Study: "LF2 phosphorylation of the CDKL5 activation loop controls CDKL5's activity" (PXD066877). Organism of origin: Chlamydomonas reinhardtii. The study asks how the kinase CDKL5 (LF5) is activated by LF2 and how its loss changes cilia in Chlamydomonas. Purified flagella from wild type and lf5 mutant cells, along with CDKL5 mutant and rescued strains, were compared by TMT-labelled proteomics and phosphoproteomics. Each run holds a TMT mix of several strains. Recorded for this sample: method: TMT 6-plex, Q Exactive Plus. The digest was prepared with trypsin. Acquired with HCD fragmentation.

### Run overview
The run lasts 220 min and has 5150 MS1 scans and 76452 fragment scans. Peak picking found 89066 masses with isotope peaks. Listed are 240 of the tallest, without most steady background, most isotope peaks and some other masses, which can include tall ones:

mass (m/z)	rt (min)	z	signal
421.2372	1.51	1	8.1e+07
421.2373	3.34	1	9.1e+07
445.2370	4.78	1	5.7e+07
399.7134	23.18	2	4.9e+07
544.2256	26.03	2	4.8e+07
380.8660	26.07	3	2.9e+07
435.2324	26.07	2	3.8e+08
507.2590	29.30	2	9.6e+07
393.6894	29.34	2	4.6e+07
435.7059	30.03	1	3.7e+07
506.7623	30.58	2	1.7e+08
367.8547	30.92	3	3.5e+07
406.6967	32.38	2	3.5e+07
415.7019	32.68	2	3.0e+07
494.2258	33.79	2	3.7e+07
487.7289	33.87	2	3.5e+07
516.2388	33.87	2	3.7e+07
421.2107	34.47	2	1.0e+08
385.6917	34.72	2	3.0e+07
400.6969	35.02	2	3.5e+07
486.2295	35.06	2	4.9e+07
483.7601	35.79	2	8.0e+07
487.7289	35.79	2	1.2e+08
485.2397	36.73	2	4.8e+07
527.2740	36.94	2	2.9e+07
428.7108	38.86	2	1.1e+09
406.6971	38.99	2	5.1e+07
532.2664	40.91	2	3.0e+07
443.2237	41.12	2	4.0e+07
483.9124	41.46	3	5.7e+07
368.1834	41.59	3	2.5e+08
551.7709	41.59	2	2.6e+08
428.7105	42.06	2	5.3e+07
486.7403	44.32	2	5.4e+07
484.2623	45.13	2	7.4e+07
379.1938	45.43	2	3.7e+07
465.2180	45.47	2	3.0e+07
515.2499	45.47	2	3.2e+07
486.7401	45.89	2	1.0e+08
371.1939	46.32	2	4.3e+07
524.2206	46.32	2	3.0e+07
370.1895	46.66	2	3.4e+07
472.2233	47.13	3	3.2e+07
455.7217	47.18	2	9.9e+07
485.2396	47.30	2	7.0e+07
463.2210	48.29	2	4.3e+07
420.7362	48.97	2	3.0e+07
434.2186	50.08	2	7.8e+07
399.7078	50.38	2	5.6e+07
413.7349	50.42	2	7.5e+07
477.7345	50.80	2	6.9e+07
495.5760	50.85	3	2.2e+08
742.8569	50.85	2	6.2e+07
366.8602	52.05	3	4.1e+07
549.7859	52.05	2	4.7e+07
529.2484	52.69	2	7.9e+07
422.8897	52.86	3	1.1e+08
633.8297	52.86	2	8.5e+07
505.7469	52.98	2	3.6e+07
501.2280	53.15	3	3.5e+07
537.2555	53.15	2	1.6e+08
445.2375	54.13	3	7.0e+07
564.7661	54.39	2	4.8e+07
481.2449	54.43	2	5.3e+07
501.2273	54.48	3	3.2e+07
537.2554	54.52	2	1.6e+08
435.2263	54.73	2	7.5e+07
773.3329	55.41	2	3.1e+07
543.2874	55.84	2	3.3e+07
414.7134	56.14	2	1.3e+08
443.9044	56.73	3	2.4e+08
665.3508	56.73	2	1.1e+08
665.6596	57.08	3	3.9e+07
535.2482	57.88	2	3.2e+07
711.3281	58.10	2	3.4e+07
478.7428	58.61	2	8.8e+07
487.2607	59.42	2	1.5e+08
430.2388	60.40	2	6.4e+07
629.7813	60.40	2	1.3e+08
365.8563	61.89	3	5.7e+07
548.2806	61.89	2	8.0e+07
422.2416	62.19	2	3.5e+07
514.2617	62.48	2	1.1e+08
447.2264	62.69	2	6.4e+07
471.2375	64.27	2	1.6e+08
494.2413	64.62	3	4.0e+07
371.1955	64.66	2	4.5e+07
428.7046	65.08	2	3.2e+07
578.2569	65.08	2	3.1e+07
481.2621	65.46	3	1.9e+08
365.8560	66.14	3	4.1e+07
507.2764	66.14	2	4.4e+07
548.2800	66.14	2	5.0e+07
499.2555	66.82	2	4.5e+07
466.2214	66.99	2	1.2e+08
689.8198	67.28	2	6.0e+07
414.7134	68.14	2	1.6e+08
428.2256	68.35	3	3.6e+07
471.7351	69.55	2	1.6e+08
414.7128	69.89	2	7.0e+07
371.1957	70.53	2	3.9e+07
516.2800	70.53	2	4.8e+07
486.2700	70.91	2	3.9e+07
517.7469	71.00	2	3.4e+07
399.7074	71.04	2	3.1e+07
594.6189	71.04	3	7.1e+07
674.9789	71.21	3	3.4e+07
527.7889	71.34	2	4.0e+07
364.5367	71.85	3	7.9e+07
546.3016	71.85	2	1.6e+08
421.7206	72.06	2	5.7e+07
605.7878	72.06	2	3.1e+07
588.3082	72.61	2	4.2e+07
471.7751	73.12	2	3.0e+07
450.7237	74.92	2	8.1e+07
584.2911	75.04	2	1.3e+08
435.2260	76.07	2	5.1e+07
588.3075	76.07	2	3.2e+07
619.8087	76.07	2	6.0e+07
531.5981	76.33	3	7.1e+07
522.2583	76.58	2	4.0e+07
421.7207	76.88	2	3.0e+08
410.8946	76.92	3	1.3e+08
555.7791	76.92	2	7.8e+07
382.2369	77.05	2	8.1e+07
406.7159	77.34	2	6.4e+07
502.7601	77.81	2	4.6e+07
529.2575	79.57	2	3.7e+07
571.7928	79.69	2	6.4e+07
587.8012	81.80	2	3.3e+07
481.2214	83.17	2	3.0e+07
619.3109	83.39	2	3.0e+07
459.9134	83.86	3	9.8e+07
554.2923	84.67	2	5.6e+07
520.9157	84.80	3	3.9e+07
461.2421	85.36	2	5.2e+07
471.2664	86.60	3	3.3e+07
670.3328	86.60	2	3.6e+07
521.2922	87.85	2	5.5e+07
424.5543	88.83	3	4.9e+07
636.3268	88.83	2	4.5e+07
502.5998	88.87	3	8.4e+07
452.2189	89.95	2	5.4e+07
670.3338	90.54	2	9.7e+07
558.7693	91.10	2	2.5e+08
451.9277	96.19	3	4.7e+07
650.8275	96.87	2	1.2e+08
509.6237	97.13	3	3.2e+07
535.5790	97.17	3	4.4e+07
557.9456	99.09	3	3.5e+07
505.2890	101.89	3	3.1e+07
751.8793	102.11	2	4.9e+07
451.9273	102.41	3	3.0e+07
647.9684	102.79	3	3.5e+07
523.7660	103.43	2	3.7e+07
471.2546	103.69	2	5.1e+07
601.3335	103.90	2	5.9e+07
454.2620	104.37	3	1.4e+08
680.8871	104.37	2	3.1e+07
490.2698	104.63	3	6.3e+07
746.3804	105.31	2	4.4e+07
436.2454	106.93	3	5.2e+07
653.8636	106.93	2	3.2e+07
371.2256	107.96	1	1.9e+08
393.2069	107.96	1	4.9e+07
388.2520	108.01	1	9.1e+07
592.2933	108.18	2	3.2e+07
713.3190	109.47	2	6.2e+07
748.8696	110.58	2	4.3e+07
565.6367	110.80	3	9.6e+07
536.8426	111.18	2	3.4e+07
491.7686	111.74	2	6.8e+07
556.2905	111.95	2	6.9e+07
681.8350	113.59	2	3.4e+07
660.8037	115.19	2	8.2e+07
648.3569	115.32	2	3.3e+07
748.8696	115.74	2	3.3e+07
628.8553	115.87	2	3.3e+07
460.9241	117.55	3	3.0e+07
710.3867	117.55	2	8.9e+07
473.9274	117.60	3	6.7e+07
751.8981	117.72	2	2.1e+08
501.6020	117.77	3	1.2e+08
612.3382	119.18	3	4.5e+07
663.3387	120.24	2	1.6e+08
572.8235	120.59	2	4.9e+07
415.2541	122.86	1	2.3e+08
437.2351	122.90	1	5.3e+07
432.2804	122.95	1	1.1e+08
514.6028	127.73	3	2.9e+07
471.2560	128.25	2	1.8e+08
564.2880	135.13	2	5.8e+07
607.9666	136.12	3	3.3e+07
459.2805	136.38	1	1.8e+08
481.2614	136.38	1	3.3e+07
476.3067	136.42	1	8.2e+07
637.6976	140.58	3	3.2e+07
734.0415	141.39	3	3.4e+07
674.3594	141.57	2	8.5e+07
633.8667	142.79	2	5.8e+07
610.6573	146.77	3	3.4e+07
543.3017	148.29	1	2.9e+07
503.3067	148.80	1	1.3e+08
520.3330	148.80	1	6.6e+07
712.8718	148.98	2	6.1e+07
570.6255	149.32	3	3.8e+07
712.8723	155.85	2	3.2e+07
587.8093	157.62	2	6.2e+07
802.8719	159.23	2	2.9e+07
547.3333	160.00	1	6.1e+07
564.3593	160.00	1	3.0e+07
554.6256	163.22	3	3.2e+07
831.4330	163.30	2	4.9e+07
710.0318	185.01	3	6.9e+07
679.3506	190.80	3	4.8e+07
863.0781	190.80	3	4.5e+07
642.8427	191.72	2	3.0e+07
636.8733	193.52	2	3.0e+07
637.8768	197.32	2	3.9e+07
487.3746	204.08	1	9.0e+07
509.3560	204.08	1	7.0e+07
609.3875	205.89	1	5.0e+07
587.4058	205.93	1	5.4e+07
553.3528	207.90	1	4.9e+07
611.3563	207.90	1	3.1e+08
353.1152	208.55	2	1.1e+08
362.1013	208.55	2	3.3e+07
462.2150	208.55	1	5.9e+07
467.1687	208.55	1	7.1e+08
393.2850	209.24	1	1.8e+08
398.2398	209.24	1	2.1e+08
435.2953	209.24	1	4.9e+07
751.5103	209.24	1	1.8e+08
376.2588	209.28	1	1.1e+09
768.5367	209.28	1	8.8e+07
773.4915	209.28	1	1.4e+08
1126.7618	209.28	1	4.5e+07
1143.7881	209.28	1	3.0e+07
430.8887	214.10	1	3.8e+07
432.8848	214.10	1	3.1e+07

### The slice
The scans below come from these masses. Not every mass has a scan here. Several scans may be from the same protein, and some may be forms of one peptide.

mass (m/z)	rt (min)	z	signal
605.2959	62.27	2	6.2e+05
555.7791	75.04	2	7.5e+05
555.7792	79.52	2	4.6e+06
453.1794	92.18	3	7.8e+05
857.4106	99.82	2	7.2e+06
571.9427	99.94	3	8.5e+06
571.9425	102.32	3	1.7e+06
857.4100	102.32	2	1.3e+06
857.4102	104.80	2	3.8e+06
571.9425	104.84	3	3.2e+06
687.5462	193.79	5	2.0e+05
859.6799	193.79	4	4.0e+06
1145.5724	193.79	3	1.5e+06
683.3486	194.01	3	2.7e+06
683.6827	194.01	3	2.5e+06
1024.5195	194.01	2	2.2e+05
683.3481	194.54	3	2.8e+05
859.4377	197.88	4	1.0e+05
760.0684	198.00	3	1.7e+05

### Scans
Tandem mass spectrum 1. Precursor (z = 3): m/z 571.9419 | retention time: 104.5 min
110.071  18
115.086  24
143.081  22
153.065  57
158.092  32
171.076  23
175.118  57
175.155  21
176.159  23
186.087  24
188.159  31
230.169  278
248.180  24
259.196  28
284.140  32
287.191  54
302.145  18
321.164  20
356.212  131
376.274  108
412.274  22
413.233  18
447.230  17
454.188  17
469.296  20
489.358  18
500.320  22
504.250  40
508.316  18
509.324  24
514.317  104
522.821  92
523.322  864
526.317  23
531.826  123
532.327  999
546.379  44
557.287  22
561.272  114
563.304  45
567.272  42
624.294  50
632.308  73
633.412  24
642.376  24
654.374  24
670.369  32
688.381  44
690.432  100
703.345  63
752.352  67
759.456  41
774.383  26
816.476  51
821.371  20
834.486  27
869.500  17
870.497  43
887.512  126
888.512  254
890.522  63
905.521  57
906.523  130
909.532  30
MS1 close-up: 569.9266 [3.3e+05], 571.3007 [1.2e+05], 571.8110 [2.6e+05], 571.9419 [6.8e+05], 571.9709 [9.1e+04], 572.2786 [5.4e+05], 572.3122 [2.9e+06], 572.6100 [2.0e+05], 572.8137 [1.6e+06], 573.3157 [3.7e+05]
Assigned peaks:
y(1) 175.118
y(5) 447.230
y(6) 504.250
y(7) 561.272
y(8) 632.308
y(9) 703.345
y(10) 774.383
b(3) 567.272
b(4) 624.294
b(5) 752.352
y(1)-NH3 158.092
y(3)-NH3 302.145
b(2)-H3PO4 412.274
b(3)-H3PO4 469.296
b(4)-H3PO4 526.317
b(5)-H3PO4 654.374
b(6)-H2O 821.371
cleaved tag 230.169
Best match: (tmt)-S(ph)LGGQSTAAAGGGASGR
Certainty: 90%

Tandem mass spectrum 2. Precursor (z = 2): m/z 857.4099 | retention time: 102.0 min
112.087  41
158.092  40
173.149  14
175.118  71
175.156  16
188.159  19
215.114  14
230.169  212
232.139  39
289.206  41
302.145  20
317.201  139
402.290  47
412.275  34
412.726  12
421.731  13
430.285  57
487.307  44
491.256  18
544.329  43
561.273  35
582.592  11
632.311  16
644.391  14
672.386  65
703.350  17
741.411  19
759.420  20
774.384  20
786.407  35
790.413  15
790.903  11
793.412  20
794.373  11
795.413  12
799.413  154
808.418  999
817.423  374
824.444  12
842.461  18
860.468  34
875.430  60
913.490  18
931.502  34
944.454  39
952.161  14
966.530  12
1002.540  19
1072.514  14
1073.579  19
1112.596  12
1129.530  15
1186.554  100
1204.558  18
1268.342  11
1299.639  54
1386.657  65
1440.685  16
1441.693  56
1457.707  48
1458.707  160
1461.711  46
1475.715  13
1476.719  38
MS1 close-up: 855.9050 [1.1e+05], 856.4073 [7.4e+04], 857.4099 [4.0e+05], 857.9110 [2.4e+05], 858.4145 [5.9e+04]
Same neutral mass as scan 1, in a different charge state, but 2 min earlier. A modification may sit on another residue here, which would move the fragments between the two sites. Shared peaks include that scan's y(1), y(7), y(8), y(9) and y(10).
Assigned peaks:
y(1) 175.118
y(2) 232.139
y(7) 561.273
y(8) 632.311
y(9) 703.350
y(10) 774.384
y(11) 875.430
b(1) 317.201
b(2) 430.285
b(3) 487.307
b(4) 544.329
b(5) 672.386
y(1)-NH3 158.092
y(2)-NH3 215.114
y(3)-NH3 302.145
y(12)-H3PO4 944.454
y(13)-H3PO4 1072.514
y(14)-H3PO4 1129.530
y(15)-H3PO4 1186.554
y(16)-H3PO4 1299.639
b(2)-H2O 412.275
b(6)-H3PO4 741.411
b(7)-H3PO4 842.461
b(8)-H3PO4 913.490
b(11)-H3PO4 1112.596
a(1) 289.206
a(2) 402.290
a(5) 644.391
precursor-H3PO4 2+ 808.418
imm R-NH3 112.087
cleaved tag 230.169
Best match: (tmt)-SLGGQS(ph)TAAAGGGASGR
Certainty: 75%
Alternative assignments: (tmt)-SLGGQST(ph)AAAGGGASGR, 20%
The doubt is over which residue is modified.

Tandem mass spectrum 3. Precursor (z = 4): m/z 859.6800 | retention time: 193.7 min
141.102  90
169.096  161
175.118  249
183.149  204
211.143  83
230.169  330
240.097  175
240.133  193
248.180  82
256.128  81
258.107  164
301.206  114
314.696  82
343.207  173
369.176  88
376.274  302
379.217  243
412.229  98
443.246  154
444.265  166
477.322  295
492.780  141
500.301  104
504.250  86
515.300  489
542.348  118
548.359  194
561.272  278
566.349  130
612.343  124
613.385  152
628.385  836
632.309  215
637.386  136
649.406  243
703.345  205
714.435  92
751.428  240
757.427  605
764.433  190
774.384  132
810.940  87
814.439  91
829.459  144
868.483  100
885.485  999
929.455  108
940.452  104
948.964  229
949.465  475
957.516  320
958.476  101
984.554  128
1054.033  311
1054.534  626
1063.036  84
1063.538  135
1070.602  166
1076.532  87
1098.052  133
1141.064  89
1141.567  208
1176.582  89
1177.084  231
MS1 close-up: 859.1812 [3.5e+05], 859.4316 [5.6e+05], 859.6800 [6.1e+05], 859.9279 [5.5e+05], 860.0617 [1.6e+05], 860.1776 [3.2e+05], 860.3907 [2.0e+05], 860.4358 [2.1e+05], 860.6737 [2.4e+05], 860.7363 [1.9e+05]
Assigned peaks:
y(1) 175.118
y(6) 504.250
y(7) 561.272
y(8) 632.309
y(9) 703.345
y(10) 774.384
b(2) 444.265
b(3) 515.300
b(4) 628.385
b(5) 757.427
b(6) 885.485
b(7) 984.554
y(22)-H3PO4 2+ 948.964
y(24)-H3PO4 2+ 1054.033
y(26)-H3PO4 2+ 1141.064
y(27)-H3PO4 2+ 1176.582
int(GAE-H2O) 240.097
int(GAE) 258.107
cleaved tag 230.169
y(22)-H3PO4 2+ iso1 949.465
y(24)-H3PO4 2+ iso1 1054.534
y(26)-H3PO4 2+ iso1 1141.567
y(27)-H3PO4 2+ iso1 1177.084
Best match: (tmt)-VDALEQVASSPLPGAERSLGGQST(ph)AAAGGGASGR selected as M+2
Certainty: 25%
Alternative assignments: (tmt)-VDALEQVASSPLPGAERSLGGQS(ph)TAAAGGGASGR selected as M+2, 25%; (tmt)-VDALEQVASS(ph)PLPGAERSLGGQSTAAAGGGASGR selected as M+2, 20%; (tmt)-VDALEQVASSPLPGAERS(ph)LGGQSTAAAGGGASGR selected as M+2, 10%
The doubt is over which residue is modified.

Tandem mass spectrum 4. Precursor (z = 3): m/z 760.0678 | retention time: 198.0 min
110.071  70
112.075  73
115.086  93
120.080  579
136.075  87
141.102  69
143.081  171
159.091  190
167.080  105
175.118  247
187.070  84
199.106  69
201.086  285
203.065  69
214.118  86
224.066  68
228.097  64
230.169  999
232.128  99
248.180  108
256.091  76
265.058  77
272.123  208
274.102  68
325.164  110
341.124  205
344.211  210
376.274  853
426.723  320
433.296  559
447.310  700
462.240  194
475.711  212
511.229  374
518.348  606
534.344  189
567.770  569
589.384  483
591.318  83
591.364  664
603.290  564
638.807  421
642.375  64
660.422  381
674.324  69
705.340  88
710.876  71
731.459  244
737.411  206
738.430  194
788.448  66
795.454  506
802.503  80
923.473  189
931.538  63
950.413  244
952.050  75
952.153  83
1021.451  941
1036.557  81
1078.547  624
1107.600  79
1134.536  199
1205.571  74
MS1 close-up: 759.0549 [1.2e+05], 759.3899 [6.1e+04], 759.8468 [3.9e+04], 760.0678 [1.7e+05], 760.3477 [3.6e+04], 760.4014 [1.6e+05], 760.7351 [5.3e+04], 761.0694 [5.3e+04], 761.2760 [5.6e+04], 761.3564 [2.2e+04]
Assigned peaks:
y(1) 376.274
y(2) 447.310
y(3) 518.348
y(4) 589.384
y(5) 660.422
y(6) 731.459
y(8) 931.538
b(1) 344.211
b(6) 950.413
b(7) 1021.451
b(8) 1134.536
b(9) 1205.571
b(5)-H3PO4 737.411
b(7)-H3PO4 923.473
b(8)-H3PO4 1036.557
b(9)-H3PO4 1107.600
int(AAA) 214.118
int(AAE) 272.123
cleaved tag 230.169
Best match: (tmt)-NPNS(ph)IDAIAAAEAAAAAAK(tmt)
Certainty: 99%

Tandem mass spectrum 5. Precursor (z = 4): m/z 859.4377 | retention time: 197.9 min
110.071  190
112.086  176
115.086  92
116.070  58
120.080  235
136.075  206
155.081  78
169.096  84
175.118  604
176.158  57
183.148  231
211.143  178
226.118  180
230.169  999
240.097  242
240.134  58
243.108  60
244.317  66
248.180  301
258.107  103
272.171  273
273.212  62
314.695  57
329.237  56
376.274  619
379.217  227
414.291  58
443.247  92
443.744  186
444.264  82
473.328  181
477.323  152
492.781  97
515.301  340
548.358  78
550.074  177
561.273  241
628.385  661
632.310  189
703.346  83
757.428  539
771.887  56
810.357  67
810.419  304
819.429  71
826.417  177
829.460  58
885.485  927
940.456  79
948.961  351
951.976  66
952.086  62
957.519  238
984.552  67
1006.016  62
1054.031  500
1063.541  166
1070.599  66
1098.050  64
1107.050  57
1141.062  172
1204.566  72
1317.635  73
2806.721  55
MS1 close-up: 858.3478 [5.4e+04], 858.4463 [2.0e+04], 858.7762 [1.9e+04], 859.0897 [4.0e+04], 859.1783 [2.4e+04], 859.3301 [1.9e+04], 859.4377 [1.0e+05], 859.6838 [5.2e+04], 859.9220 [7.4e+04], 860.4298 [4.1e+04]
Assigned peaks:
y(1) 175.118
y(7) 561.273
y(8) 632.310
y(9) 703.346
y(15) 1204.566
b(1) 329.237
b(2) 444.264
b(3) 515.301
b(4) 628.385
b(5) 757.428
b(6) 885.485
b(7) 984.552
y(18)-H3PO4 2+ 771.887
y(22)-H3PO4 2+ 948.961
y(24)-H3PO4 2+ 1054.031
y(26)-H3PO4 2+ 1141.062
b(19)-NH3 2+ 1107.050
int(PG) 155.081
int(PL-CO) 183.148
int(PL) 211.143
int(PGA) 226.118
int(EQ-H2O) 240.097
int(GGQ) 243.108
int(EQ) 258.107
imm R-NH3 112.086
cleaved tag 230.169
Best match: (tmt)-VDALEQVASSPLPGAERS(ph)LGGQSTAAAGGGASGR selected as M+1
Certainty: 80%

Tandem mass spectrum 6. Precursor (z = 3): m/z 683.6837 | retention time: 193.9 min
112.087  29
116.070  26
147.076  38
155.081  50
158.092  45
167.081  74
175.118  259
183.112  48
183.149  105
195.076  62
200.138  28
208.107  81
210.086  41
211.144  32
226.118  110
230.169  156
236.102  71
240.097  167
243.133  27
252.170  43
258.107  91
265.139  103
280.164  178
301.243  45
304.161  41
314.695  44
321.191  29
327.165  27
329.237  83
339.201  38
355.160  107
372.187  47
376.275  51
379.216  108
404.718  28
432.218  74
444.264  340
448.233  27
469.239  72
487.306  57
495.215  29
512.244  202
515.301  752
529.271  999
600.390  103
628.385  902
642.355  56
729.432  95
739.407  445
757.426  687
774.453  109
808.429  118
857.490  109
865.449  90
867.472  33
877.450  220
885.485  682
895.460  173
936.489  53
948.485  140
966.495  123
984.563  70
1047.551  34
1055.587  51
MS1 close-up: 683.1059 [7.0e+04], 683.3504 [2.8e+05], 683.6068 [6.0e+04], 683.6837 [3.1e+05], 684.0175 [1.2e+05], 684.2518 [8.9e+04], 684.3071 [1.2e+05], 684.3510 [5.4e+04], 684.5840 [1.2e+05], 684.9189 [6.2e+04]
Assigned peaks:
y(1) 175.118
y(2) 304.161
y(4) 432.218
y(5) 529.271
y(5) 2+ 265.139
y(6) 642.355
y(7) 739.407
b(1) 329.237
b(2) 444.264
b(3) 515.301
b(4) 628.385
b(5) 757.426
b(6) 885.485
b(8) 1055.587
y(1)-NH3 158.092
y(5)-NH3 512.244
y(8)-H3PO4 808.429
y(8)-H3PO4 2+ 404.718
y(9)-H3PO4 895.460
y(9)-H3PO4 2+ 448.233
y(10)-H3PO4 966.495
b(6)-H2O 867.472
a(1) 301.243
a(3) 487.306
a(4) 600.390
a(5) 729.432
a(6) 857.490
int(PG) 155.081
int(PL-CO) 183.149
int(PL) 211.144
int(PGA) 226.118
int(EQ-H2O) 240.097
int(LE) 243.133
int(EQ) 258.107
int(LPGA) 339.201
int(PGAE) 355.160
imm R-NH3 112.087
cleaved tag 230.169
Best match: (tmt)-VDALEQVASS(ph)PLPGAER selected as M+1
Certainty: 98%

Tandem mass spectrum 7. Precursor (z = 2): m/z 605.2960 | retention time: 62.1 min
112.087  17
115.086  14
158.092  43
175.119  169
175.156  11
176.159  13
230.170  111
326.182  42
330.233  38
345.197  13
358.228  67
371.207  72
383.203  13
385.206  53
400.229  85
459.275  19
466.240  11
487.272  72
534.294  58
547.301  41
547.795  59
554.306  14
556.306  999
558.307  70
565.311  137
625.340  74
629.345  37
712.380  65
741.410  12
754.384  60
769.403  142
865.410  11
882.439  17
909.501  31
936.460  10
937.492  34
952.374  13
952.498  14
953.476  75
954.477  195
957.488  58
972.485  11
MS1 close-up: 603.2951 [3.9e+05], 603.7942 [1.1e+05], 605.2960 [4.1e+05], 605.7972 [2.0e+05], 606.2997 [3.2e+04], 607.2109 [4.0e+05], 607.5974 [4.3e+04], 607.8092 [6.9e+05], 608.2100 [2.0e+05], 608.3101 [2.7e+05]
Assigned peaks:
y(1) 175.119
y(4) 400.229
b(1) 358.228
b(2) 487.272
b(3) 558.307
b(4) 629.345
y(1)-NH3 158.092
y(3)-NH3 326.182
y(4)-NH3 383.203
y(6)-H3PO4 554.306
y(7)-H3PO4 625.340
y(8)-H3PO4 754.384
b(5)-H3PO4 712.380
b(6)-H3PO4 769.403
b(8)-H3PO4 937.492
a(1) 330.233
a(2) 459.275
precursor-H3PO4 2+ 556.306
imm R-NH3 112.087
cleaved tag 230.170
Best match: (tmt)-QEAAT(ph)GPAR
Certainty: 99%

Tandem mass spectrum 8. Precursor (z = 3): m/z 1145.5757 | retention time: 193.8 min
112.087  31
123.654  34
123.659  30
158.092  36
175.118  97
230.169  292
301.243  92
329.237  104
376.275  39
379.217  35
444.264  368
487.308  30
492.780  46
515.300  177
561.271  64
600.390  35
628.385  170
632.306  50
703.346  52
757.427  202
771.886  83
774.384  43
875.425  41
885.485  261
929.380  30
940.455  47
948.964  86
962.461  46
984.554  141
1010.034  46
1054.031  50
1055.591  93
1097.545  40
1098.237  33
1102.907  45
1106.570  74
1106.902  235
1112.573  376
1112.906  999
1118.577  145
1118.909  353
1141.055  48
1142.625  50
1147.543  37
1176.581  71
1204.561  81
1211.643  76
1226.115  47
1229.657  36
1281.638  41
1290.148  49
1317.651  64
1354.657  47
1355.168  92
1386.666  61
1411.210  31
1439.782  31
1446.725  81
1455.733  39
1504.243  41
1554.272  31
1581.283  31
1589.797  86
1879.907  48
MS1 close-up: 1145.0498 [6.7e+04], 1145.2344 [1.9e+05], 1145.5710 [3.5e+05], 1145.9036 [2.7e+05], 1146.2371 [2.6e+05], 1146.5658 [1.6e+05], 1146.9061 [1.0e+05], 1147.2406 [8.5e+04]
Assigned peaks:
y(1) 175.118
y(7) 561.271
y(8) 632.306
y(9) 703.346
y(10) 774.384
y(11) 875.425
y(12) 962.461
y(14) 1147.543
y(15) 1204.561
y(16) 1317.651
b(1) 329.237
b(2) 444.264
b(3) 515.300
b(4) 628.385
b(5) 757.427
b(6) 885.485
b(7) 984.554
b(8) 1055.591
b(9) 1142.625
b(10) 1229.657
b(12) 1439.782
y(1)-NH3 158.092
y(17)-H3PO4 1386.666
y(18)-H3PO4 2+ 771.886
y(22)-H3PO4 2+ 948.964
y(24)-H3PO4 2+ 1054.031
y(25)-H3PO4 2+ 1097.545
y(26)-H3PO4 2+ 1141.055
y(27)-H3PO4 2+ 1176.581
y(28)-H3PO4 2+ 1226.115
y(29)-H3PO4 2+ 1290.148
y(30)-H3PO4 2+ 1354.657
y(31)-H3PO4 2+ 1411.210
y(32)-H3PO4 2+ 1446.725
y(33)-H3PO4 2+ 1504.243
b(10)-H2O 1211.643
b(18)-H3PO4 2+ 1010.034
b(19)-H2O 2+ 1106.570
a(1) 301.243
a(3) 487.308
a(4) 600.390
precursor-H3PO4 3+ 1112.573
imm R-NH3 112.087
cleaved tag 230.169
precursor-H3PO4 3+ iso1 1112.906
y(30)-H3PO4 2+ iso1 1355.168
Best match: (tmt)-VDALEQVASSPLPGAERS(ph)LGGQSTAAAGGGASGR selected as M+1
Certainty: 99%

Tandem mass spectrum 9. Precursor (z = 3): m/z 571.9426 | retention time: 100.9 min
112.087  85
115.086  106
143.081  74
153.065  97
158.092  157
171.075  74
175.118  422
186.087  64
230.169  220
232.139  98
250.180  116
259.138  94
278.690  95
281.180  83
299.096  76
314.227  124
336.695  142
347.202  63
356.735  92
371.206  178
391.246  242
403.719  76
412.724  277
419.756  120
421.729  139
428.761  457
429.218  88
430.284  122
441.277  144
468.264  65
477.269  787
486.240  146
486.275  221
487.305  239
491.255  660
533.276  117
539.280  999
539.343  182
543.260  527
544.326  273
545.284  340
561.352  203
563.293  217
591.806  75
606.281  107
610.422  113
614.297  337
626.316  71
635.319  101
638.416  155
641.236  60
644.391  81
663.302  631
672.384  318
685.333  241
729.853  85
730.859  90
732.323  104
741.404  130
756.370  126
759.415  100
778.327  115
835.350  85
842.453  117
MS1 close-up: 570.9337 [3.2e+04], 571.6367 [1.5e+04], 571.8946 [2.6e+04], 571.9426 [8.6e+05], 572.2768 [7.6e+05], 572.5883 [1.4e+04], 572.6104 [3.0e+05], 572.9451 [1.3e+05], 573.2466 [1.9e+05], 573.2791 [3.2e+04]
Assigned peaks:
y(1) 175.118
y(2) 232.139
y(7) 641.236
b(2) 430.284
b(3) 487.305
b(4) 544.326
b(5) 672.384
b(6) 759.415
y(1)-NH3 158.092
y(5)-H3PO4 429.218
y(6)-H3PO4 486.240
y(7)-H3PO4 543.260
y(8)-H3PO4 614.297
y(9)-H3PO4 685.333
y(10)-H3PO4 756.370
b(6)-H2O 741.404
b(7)-H2O 842.453
a(5) 644.391
precursor-H3PO4 3+ 539.280
int(AGG) 186.087
imm R-NH3 112.087
cleaved tag 230.169
Best match: (tmt)-SLGGQSTAAAGGGAS(ph)GR
Certainty: 99%

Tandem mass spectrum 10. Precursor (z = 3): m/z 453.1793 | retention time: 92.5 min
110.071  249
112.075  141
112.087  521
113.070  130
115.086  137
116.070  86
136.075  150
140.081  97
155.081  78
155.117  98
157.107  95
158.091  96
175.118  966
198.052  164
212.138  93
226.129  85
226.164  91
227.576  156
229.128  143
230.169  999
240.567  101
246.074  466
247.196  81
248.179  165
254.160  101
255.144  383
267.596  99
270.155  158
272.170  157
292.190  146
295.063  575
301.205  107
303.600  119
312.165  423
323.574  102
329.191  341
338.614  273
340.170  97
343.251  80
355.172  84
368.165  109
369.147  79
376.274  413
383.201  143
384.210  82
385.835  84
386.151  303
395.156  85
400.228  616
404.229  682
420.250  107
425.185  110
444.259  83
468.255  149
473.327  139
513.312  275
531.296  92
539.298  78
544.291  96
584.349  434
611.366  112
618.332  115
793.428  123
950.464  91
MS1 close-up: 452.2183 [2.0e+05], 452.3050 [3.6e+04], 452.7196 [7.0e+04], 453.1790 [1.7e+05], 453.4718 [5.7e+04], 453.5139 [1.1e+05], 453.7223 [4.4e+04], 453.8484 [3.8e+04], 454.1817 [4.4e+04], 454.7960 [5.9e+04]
Assigned peaks: no assignments
Best match: no confident match

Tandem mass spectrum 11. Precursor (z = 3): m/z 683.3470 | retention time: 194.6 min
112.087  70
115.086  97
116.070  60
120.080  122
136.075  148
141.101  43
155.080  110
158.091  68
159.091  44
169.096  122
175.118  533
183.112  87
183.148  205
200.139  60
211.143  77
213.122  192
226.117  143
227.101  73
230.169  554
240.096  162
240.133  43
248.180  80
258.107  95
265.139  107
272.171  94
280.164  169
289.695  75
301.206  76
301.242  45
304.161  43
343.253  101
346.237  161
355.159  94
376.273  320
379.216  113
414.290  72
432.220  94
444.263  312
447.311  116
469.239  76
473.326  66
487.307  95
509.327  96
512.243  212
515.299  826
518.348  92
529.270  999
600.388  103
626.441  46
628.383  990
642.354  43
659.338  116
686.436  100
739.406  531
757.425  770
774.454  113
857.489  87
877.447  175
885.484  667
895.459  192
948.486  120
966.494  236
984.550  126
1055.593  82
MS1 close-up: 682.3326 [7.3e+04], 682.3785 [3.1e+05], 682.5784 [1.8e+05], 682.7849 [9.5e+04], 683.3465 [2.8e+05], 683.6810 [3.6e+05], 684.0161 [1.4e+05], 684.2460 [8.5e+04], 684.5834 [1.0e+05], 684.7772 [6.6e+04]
Assigned peaks:
y(1) 175.118
y(2) 304.161
y(4) 432.220
y(5) 529.270
y(5) 2+ 265.139
y(6) 642.354
y(7) 739.406
b(2) 444.263
b(3) 515.299
b(4) 628.383
b(5) 757.425
b(6) 885.484
b(7) 984.550
b(8) 1055.593
y(1)-NH3 158.091
y(5)-NH3 512.243
y(9)-H3PO4 895.459
y(10)-H3PO4 966.494
a(1) 301.242
a(3) 487.307
a(4) 600.388
a(6) 857.489
int(PG) 155.080
int(PL-CO) 183.148
int(PL) 211.143
int(PGA) 226.117
int(EQ-H2O) 240.096
int(EQ) 258.107
int(PGAE) 355.159
imm R-NH3 112.087
cleaved tag 230.169
Best match: (tmt)-VDALEQVASS(ph)PLPGAER
Certainty: 85%
Alternative assignments: (tmt)-VDALEQVAS(ph)SPLPGAER, 10%
The doubt is over which residue is modified.

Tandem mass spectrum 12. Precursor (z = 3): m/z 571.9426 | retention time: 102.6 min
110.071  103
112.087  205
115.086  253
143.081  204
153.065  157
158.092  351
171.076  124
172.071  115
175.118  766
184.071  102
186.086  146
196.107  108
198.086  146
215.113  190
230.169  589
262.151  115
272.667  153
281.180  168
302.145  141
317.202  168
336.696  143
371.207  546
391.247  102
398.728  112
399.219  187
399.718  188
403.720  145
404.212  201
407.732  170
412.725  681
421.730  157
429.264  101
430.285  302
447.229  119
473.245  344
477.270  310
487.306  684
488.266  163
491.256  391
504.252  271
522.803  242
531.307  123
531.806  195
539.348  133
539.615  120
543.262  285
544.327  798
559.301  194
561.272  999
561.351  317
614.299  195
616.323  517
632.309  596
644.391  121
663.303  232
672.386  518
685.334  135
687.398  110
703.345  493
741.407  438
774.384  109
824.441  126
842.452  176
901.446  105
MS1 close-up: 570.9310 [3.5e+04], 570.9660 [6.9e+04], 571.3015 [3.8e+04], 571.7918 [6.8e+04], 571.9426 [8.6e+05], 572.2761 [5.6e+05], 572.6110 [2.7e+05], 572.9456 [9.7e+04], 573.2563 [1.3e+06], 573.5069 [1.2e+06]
Same precursor as scan 9, but 2 min later. A modification may sit on another residue here, which would move the fragments between the two sites. The peaks in common include that scan's b(2), b(3), b(4), b(5) and y(1).
Assigned peaks:
y(1) 175.118
y(5) 447.229
y(6) 504.252
y(7) 561.272
y(8) 632.309
y(9) 703.345
y(10) 774.384
b(1) 317.202
b(2) 430.285
b(3) 487.306
b(4) 544.327
b(5) 672.386
y(1)-NH3 158.092
y(2)-NH3 215.113
y(3)-NH3 302.145
y(7)-H2O 543.262
y(8)-H2O 614.299
y(9)-H2O 685.334
b(6)-H3PO4 741.407
b(7)-H3PO4 842.452
a(5) 644.391
int(AA-CO) 115.086
int(AA) 143.081
int(GGG) 172.071
int(GQ) 186.086
imm R-NH3 112.087
cleaved tag 230.169
Best match: (tmt)-SLGGQS(ph)TAAAGGGASGR
Certainty: 85%
Alternative assignments: (tmt)-SLGGQST(ph)AAAGGGASGR, 10%
The doubt is over which residue is modified.

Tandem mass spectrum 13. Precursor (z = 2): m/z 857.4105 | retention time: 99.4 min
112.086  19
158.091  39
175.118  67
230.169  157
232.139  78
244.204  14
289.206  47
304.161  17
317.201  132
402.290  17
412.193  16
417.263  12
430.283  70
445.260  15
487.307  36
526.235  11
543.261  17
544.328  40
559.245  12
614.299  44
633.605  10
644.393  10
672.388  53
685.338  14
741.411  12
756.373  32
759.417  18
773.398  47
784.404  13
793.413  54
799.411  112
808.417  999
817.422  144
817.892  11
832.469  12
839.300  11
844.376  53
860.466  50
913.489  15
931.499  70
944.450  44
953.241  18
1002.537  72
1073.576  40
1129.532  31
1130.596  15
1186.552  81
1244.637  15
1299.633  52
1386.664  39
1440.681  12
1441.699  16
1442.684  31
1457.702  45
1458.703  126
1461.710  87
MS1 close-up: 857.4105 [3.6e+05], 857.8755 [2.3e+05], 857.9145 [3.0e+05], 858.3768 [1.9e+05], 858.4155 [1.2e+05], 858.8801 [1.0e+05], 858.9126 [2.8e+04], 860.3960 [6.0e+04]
The same neutral mass as scan 9, at another charge, but 2 min earlier. Recurring here: scan 9's b(2), b(3), b(4), b(5), b(6), y(1) and y(2).
Assigned peaks:
y(1) 175.118
y(2) 232.139
b(1) 317.201
b(2) 430.283
b(3) 487.307
b(4) 544.328
b(5) 672.388
b(6) 759.417
b(7) 860.466
b(8) 931.499
b(9) 1002.537
b(10) 1073.576
b(11) 1130.596
b(13) 1244.637
y(1)-NH3 158.091
y(7)-H3PO4 543.261
y(8)-H3PO4 614.299
y(9)-H3PO4 685.338
y(10)-H3PO4 756.373
y(12)-H3PO4 944.450
y(14)-H3PO4 1129.532
y(15)-H3PO4 1186.552
y(16)-H3PO4 1299.633
b(6)-H2O 741.411
b(8)-H2O 913.489
a(1) 289.206
a(2) 402.290
a(5) 644.393
a(7) 832.469
precursor-H3PO4 2+ 808.417
imm R-NH3 112.086
cleaved tag 230.169
Best match: (tmt)-SLGGQSTAAAGGGAS(ph)GR
Certainty: 99%

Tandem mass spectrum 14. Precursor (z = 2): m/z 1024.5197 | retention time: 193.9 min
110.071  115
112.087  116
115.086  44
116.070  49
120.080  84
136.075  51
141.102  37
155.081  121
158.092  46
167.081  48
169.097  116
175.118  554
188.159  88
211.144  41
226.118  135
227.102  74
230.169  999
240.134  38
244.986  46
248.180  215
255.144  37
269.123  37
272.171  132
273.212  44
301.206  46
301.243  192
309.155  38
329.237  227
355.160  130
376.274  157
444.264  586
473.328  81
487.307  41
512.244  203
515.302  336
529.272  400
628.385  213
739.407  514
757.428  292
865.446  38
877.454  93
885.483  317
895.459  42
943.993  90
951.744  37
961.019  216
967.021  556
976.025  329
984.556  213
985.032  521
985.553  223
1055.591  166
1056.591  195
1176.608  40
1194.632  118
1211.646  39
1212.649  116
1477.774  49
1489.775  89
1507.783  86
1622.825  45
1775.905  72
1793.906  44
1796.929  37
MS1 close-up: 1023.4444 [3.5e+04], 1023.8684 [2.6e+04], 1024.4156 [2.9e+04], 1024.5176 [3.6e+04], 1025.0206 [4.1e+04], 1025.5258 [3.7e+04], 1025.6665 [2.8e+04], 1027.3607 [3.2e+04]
The same neutral mass as scan 11, at another charge. Recurring here: scan 11's b(4), b(5), b(6), b(7), b(8), y(1), y(5) and y(7).
Assigned peaks:
y(1) 175.118
y(5) 529.272
y(7) 739.407
b(1) 329.237
b(2) 444.264
b(3) 515.302
b(4) 628.385
b(5) 757.428
b(6) 885.483
b(7) 984.556
b(8) 1055.591
y(1)-NH3 158.092
y(5)-NH3 512.244
y(9)-H3PO4 895.459
b(10)-H3PO4 1211.646
a(1) 301.243
a(3) 487.307
int(PG) 155.081
int(PL) 211.144
int(PGA) 226.118
int(PGAE) 355.160
imm R-NH3 112.087
cleaved tag 230.169
b(7) iso1 985.553
b(8) iso1 1056.591
Best match: (tmt)-VDALEQVASS(ph)PLPGAER
Certainty: 85%
Alternative assignments: (tmt)-VDALEQVAS(ph)SPLPGAER, 10%
The doubt is over which residue is modified.

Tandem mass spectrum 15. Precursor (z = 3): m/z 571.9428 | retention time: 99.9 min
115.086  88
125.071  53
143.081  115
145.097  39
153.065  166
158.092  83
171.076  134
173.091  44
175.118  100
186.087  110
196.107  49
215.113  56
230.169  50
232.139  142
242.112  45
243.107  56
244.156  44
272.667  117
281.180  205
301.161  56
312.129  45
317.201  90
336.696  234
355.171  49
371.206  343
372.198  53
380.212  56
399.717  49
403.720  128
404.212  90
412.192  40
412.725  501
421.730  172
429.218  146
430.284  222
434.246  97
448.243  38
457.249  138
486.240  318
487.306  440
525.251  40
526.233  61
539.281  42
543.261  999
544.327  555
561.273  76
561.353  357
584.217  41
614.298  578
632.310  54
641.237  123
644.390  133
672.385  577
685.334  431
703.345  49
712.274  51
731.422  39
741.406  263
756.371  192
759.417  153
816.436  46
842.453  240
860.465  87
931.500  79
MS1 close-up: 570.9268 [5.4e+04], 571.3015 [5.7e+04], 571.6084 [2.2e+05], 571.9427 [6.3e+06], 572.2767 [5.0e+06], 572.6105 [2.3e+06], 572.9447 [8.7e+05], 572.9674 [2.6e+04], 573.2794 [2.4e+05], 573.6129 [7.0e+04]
The same neutral mass as scan 13, at another charge. The peaks in common include scan 13's b(3), b(4), b(5), b(6), b(7), b(8), y(1) and y(2).
Assigned peaks:
y(1) 175.118
y(2) 232.139
y(6) 584.217
y(7) 641.237
y(8) 712.274
b(1) 317.201
b(2) 430.284
b(3) 487.306
b(4) 544.327
b(5) 672.385
b(6) 759.417
b(7) 860.465
b(8) 931.500
y(1)-NH3 158.092
y(2)-NH3 215.113
y(3)-H3PO4 301.161
y(4)-H3PO4 372.198
y(5)-H3PO4 429.218
y(6)-H3PO4 486.240
y(7)-H3PO4 543.261
y(8)-H3PO4 614.298
y(9)-H3PO4 685.334
y(10)-H3PO4 756.371
b(6)-H2O 741.406
b(7)-H2O 842.453
a(5) 644.390
a(6) 731.422
precursor-H3PO4 3+ 539.281
int(AA-CO) 115.086
int(AA) 143.081
int(TA-CO) 145.097
int(TA) 173.091
int(GQ) 186.087
int(GGQ) 243.107
cleaved tag 230.169
Best match: (tmt)-SLGGQSTAAAGGGAS(ph)GR
Certainty: 99%

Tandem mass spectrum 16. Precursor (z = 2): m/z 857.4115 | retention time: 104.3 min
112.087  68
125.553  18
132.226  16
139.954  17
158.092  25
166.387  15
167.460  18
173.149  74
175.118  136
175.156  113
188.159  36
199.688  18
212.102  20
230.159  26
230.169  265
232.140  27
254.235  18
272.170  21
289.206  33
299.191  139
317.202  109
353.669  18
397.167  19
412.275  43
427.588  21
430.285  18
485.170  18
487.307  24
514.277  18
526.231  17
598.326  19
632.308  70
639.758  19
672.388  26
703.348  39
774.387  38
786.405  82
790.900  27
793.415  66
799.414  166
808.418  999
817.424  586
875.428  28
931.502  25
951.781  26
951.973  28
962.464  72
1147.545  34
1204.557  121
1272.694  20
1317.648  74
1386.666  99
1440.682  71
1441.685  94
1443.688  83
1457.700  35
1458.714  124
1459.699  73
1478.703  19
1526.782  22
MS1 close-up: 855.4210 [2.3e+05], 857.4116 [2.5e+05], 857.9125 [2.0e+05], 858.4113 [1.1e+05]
Same neutral mass as scan 12, in a different charge state, but 2 min later. A modification may sit on another residue here, which would move the fragments between the two sites. Recurring here: that scan's y(1), y(8), y(9) and y(10).
Assigned peaks:
y(1) 175.118
y(2) 232.140
y(8) 632.308
y(9) 703.348
y(10) 774.387
y(11) 875.428
y(12) 962.464
y(14) 1147.545
y(15) 1204.557
y(16) 1317.648
b(1) 397.167
y(1)-NH3 158.092
b(2)-H3PO4 412.275
precursor-H3PO4 2+ 808.418
imm R-NH3 112.087
cleaved tag 230.169
Best match: (tmt)-S(ph)LGGQSTAAAGGGASGR
Certainty: 98%

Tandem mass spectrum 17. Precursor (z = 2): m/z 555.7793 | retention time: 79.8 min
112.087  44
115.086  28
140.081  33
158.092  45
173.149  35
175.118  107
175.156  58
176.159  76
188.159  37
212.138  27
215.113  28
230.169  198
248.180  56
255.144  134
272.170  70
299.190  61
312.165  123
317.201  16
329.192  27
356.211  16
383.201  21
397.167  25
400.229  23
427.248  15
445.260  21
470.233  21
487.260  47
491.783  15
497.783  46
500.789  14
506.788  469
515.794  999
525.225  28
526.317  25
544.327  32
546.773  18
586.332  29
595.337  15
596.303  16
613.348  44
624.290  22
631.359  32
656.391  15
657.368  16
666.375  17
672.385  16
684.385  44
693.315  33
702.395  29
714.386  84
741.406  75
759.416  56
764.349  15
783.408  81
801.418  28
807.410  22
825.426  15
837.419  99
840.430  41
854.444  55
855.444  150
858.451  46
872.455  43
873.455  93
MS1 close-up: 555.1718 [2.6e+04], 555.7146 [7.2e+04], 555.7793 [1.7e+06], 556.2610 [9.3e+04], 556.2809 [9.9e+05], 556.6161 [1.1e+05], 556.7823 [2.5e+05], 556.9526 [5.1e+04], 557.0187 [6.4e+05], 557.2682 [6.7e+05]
Assigned peaks:
y(1) 175.118
y(2) 272.170
y(3) 329.192
y(4) 400.229
y(5) 487.260
y(6) 586.332
y(7) 657.368
y(8) 714.386
b(1) 397.167
b(3) 525.225
b(4) 624.290
y(1)-NH3 158.092
y(2)-NH3 255.144
y(3)-NH3 312.165
y(4)-NH3 383.201
y(5)-NH3 470.233
b(2)-H3PO4 356.211
b(3)-H3PO4 427.248
b(4)-H3PO4 526.317
b(5)-H3PO4 613.348
b(5)-H2O 693.315
b(6)-H3PO4 684.385
b(6)-H2O 764.349
b(7)-H3PO4 741.406
precursor-H3PO4 2+ 506.788
precursor-H2O 2+ 546.773
imm R-NH3 112.087
cleaved tag 230.169
Best match: (tmt)-S(ph)GAVSAGPR
Certainty: 99%

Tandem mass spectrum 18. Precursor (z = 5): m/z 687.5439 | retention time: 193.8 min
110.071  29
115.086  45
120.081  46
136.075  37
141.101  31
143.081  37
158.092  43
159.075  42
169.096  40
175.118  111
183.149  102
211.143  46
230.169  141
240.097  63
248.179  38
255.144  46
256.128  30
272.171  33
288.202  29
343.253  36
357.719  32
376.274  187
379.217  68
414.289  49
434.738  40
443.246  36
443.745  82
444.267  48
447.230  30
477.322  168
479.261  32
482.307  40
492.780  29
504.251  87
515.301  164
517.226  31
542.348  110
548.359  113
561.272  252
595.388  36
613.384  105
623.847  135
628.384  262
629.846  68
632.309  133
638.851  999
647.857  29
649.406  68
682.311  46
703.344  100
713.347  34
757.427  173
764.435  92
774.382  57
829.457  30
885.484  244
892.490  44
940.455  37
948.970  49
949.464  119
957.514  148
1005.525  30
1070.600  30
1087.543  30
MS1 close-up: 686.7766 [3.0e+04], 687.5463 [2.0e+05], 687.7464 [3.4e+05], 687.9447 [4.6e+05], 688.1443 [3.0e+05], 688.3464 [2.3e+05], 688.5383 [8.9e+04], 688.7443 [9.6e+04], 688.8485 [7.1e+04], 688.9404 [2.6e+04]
Assigned peaks:
y(1) 175.118
y(5) 447.230
y(6) 504.251
y(7) 561.272
y(8) 632.309
y(9) 703.344
y(10) 774.382
b(2) 444.267
b(3) 515.301
b(4) 628.384
b(5) 757.427
b(6) 885.484
y(1)-NH3 158.092
y(22)-H3PO4 2+ 948.970
cleaved tag 230.169
Best match: (tmt)-VDALEQVASSPLPGAERSLGGQS(ph)TAAAGGGASGR
Certainty: 30%
Alternative assignments: (tmt)-VDALEQVASSPLPGAERSLGGQST(ph)AAAGGGASGR, 20%; (tmt)-VDALEQVASSPLPGAERS(ph)LGGQSTAAAGGGASGR, 20%; (tmt)-VDALEQVASS(ph)PLPGAERSLGGQSTAAAGGGASGR, 10%
The doubt is over which residue is modified.

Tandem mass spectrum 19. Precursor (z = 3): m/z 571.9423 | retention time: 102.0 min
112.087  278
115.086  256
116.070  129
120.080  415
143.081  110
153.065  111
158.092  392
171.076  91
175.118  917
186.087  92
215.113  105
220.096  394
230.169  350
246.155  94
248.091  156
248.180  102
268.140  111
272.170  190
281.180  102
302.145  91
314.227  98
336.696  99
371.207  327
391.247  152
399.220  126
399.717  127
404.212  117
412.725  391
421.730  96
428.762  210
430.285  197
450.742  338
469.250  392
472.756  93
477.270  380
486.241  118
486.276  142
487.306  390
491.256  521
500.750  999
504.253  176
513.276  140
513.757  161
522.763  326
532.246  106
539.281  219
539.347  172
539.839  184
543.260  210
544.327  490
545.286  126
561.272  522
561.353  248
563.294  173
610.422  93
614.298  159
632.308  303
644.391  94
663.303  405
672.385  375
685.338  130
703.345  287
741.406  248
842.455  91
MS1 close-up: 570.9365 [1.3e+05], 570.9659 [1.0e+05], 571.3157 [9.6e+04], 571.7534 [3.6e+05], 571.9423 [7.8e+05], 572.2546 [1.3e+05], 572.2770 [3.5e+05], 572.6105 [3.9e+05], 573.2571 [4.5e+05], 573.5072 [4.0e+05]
Same precursor as scan 9. A modification may sit on another residue here, which would move the fragments between the two sites. The peaks in common include that scan's b(2), b(3), b(4), b(5) and y(1).
Assigned peaks:
y(1) 175.118
y(6) 504.253
y(7) 561.272
y(8) 632.308
y(9) 703.345
b(2) 430.285
b(3) 487.306
b(4) 544.327
b(5) 672.385
y(1)-NH3 158.092
y(2)-NH3 215.113
y(3)-NH3 302.145
y(6)-H2O 486.241
y(7)-H2O 543.260
y(8)-H2O 614.298
y(9)-H2O 685.338
b(6)-H3PO4 741.406
b(7)-H3PO4 842.455
a(5) 644.391
precursor-H3PO4 3+ 539.281
int(AGG) 186.087
imm R-NH3 112.087
cleaved tag 230.169
Best match: (tmt)-SLGGQS(ph)TAAAGGGASGR
Certainty: 80%
Alternative assignments: (tmt)-SLGGQST(ph)AAAGGGASGR, 15%
The doubt is over which residue is modified.

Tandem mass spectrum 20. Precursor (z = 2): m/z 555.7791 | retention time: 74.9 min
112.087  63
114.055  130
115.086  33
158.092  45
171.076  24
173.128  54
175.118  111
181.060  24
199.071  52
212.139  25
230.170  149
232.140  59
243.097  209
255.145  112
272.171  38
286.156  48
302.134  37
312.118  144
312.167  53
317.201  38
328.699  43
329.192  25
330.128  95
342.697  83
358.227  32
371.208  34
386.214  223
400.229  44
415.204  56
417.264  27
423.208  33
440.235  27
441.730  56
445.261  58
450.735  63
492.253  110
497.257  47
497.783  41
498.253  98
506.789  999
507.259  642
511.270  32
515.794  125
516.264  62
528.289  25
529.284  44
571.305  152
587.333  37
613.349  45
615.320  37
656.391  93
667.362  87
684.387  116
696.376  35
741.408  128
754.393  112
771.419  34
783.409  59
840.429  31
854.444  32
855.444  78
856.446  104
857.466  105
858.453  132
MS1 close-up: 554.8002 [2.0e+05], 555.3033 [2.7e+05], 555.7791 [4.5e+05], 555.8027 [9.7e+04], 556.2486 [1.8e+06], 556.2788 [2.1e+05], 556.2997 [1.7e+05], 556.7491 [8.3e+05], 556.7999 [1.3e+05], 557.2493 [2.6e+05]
The same precursor as scan 17, but 5 min earlier. A modification may sit on another residue here, which would move the fragments between the two sites. The peaks in common include scan 17's y(1), y(2), y(3) and y(4).
Assigned peaks:
y(1) 175.118
y(2) 272.171
y(3) 329.192
y(4) 400.229
b(1) 317.201
b(3) 445.261
y(1)-NH3 158.092
y(2)-NH3 255.145
y(3)-NH3 312.167
y(8)-H3PO4 696.376
b(5)-H3PO4 613.349
b(6)-H3PO4 684.387
b(7)-H3PO4 741.408
a(3) 417.264
precursor-H3PO4 2+ 506.789
imm R-NH3 112.087
cleaved tag 230.170
Best match: (tmt)-SGAVS(ph)AGPR
Certainty: 99%

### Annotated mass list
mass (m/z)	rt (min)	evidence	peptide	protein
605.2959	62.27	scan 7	(tmt)-QEAAT(ph)GPAR	PF20
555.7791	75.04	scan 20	(tmt)-SGAVS(ph)AGPR	PF20
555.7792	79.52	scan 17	(tmt)-S(ph)GAVSAGPR	PF20
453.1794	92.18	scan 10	unknown	-
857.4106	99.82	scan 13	(tmt)-SLGGQSTAAAGGGAS(ph)GR	PF20
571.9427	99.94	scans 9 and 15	(tmt)-SLGGQSTAAAGGGAS(ph)GR	PF20
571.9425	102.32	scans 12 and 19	(tmt)-SLGGQS(ph)TAAAGGGASGR (site uncertain)	PF20
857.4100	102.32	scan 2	(tmt)-SLGGQS(ph)TAAAGGGASGR (site uncertain)	PF20
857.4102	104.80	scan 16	(tmt)-S(ph)LGGQSTAAAGGGASGR	PF20
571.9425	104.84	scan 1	(tmt)-S(ph)LGGQSTAAAGGGASGR	PF20
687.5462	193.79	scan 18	(tmt)-VDALEQVASSPLPGAERSLGGQS(ph)TAAAGGGASGR (site uncertain)	PF20
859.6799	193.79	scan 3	(tmt)-VDALEQVASSPLPGAERSLGGQST(ph)AAAGGGASGR selected as M+2 (site uncertain)	PF20
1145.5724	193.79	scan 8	(tmt)-VDALEQVASSPLPGAERS(ph)LGGQSTAAAGGGASGR selected as M+1	PF20
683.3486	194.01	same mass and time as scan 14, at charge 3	(tmt)-VDALEQVASS(ph)PLPGAER (site uncertain)	PF20
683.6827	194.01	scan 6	(tmt)-VDALEQVASS(ph)PLPGAER selected as M+1	PF20
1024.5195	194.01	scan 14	(tmt)-VDALEQVASS(ph)PLPGAER (site uncertain)	PF20
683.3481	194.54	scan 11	(tmt)-VDALEQVASS(ph)PLPGAER (site uncertain)	PF20
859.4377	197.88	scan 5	(tmt)-VDALEQVASSPLPGAERS(ph)LGGQSTAAAGGGASGR selected as M+1 (uncertain)	PF20, if the peptide is right
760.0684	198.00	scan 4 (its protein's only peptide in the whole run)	(tmt)-NPNS(ph)IDAIAAAEAAAAAAK(tmt)	Uncharacterized protein (A0A2K3CQA5) (rests on one peptide)

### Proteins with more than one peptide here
- Scans 1, 2, 3, 6, 7, 8, 9, 11, 12, 13, 14, 15, 16, 17, 18, 19 and 20: 5 peptides of Flagellar WD repeat-containing protein Pf20 (PF20, P93107). These scans cover residues 51-59, 219-252 and 280-288 of its 606 residues. Scan 5 may belong here too.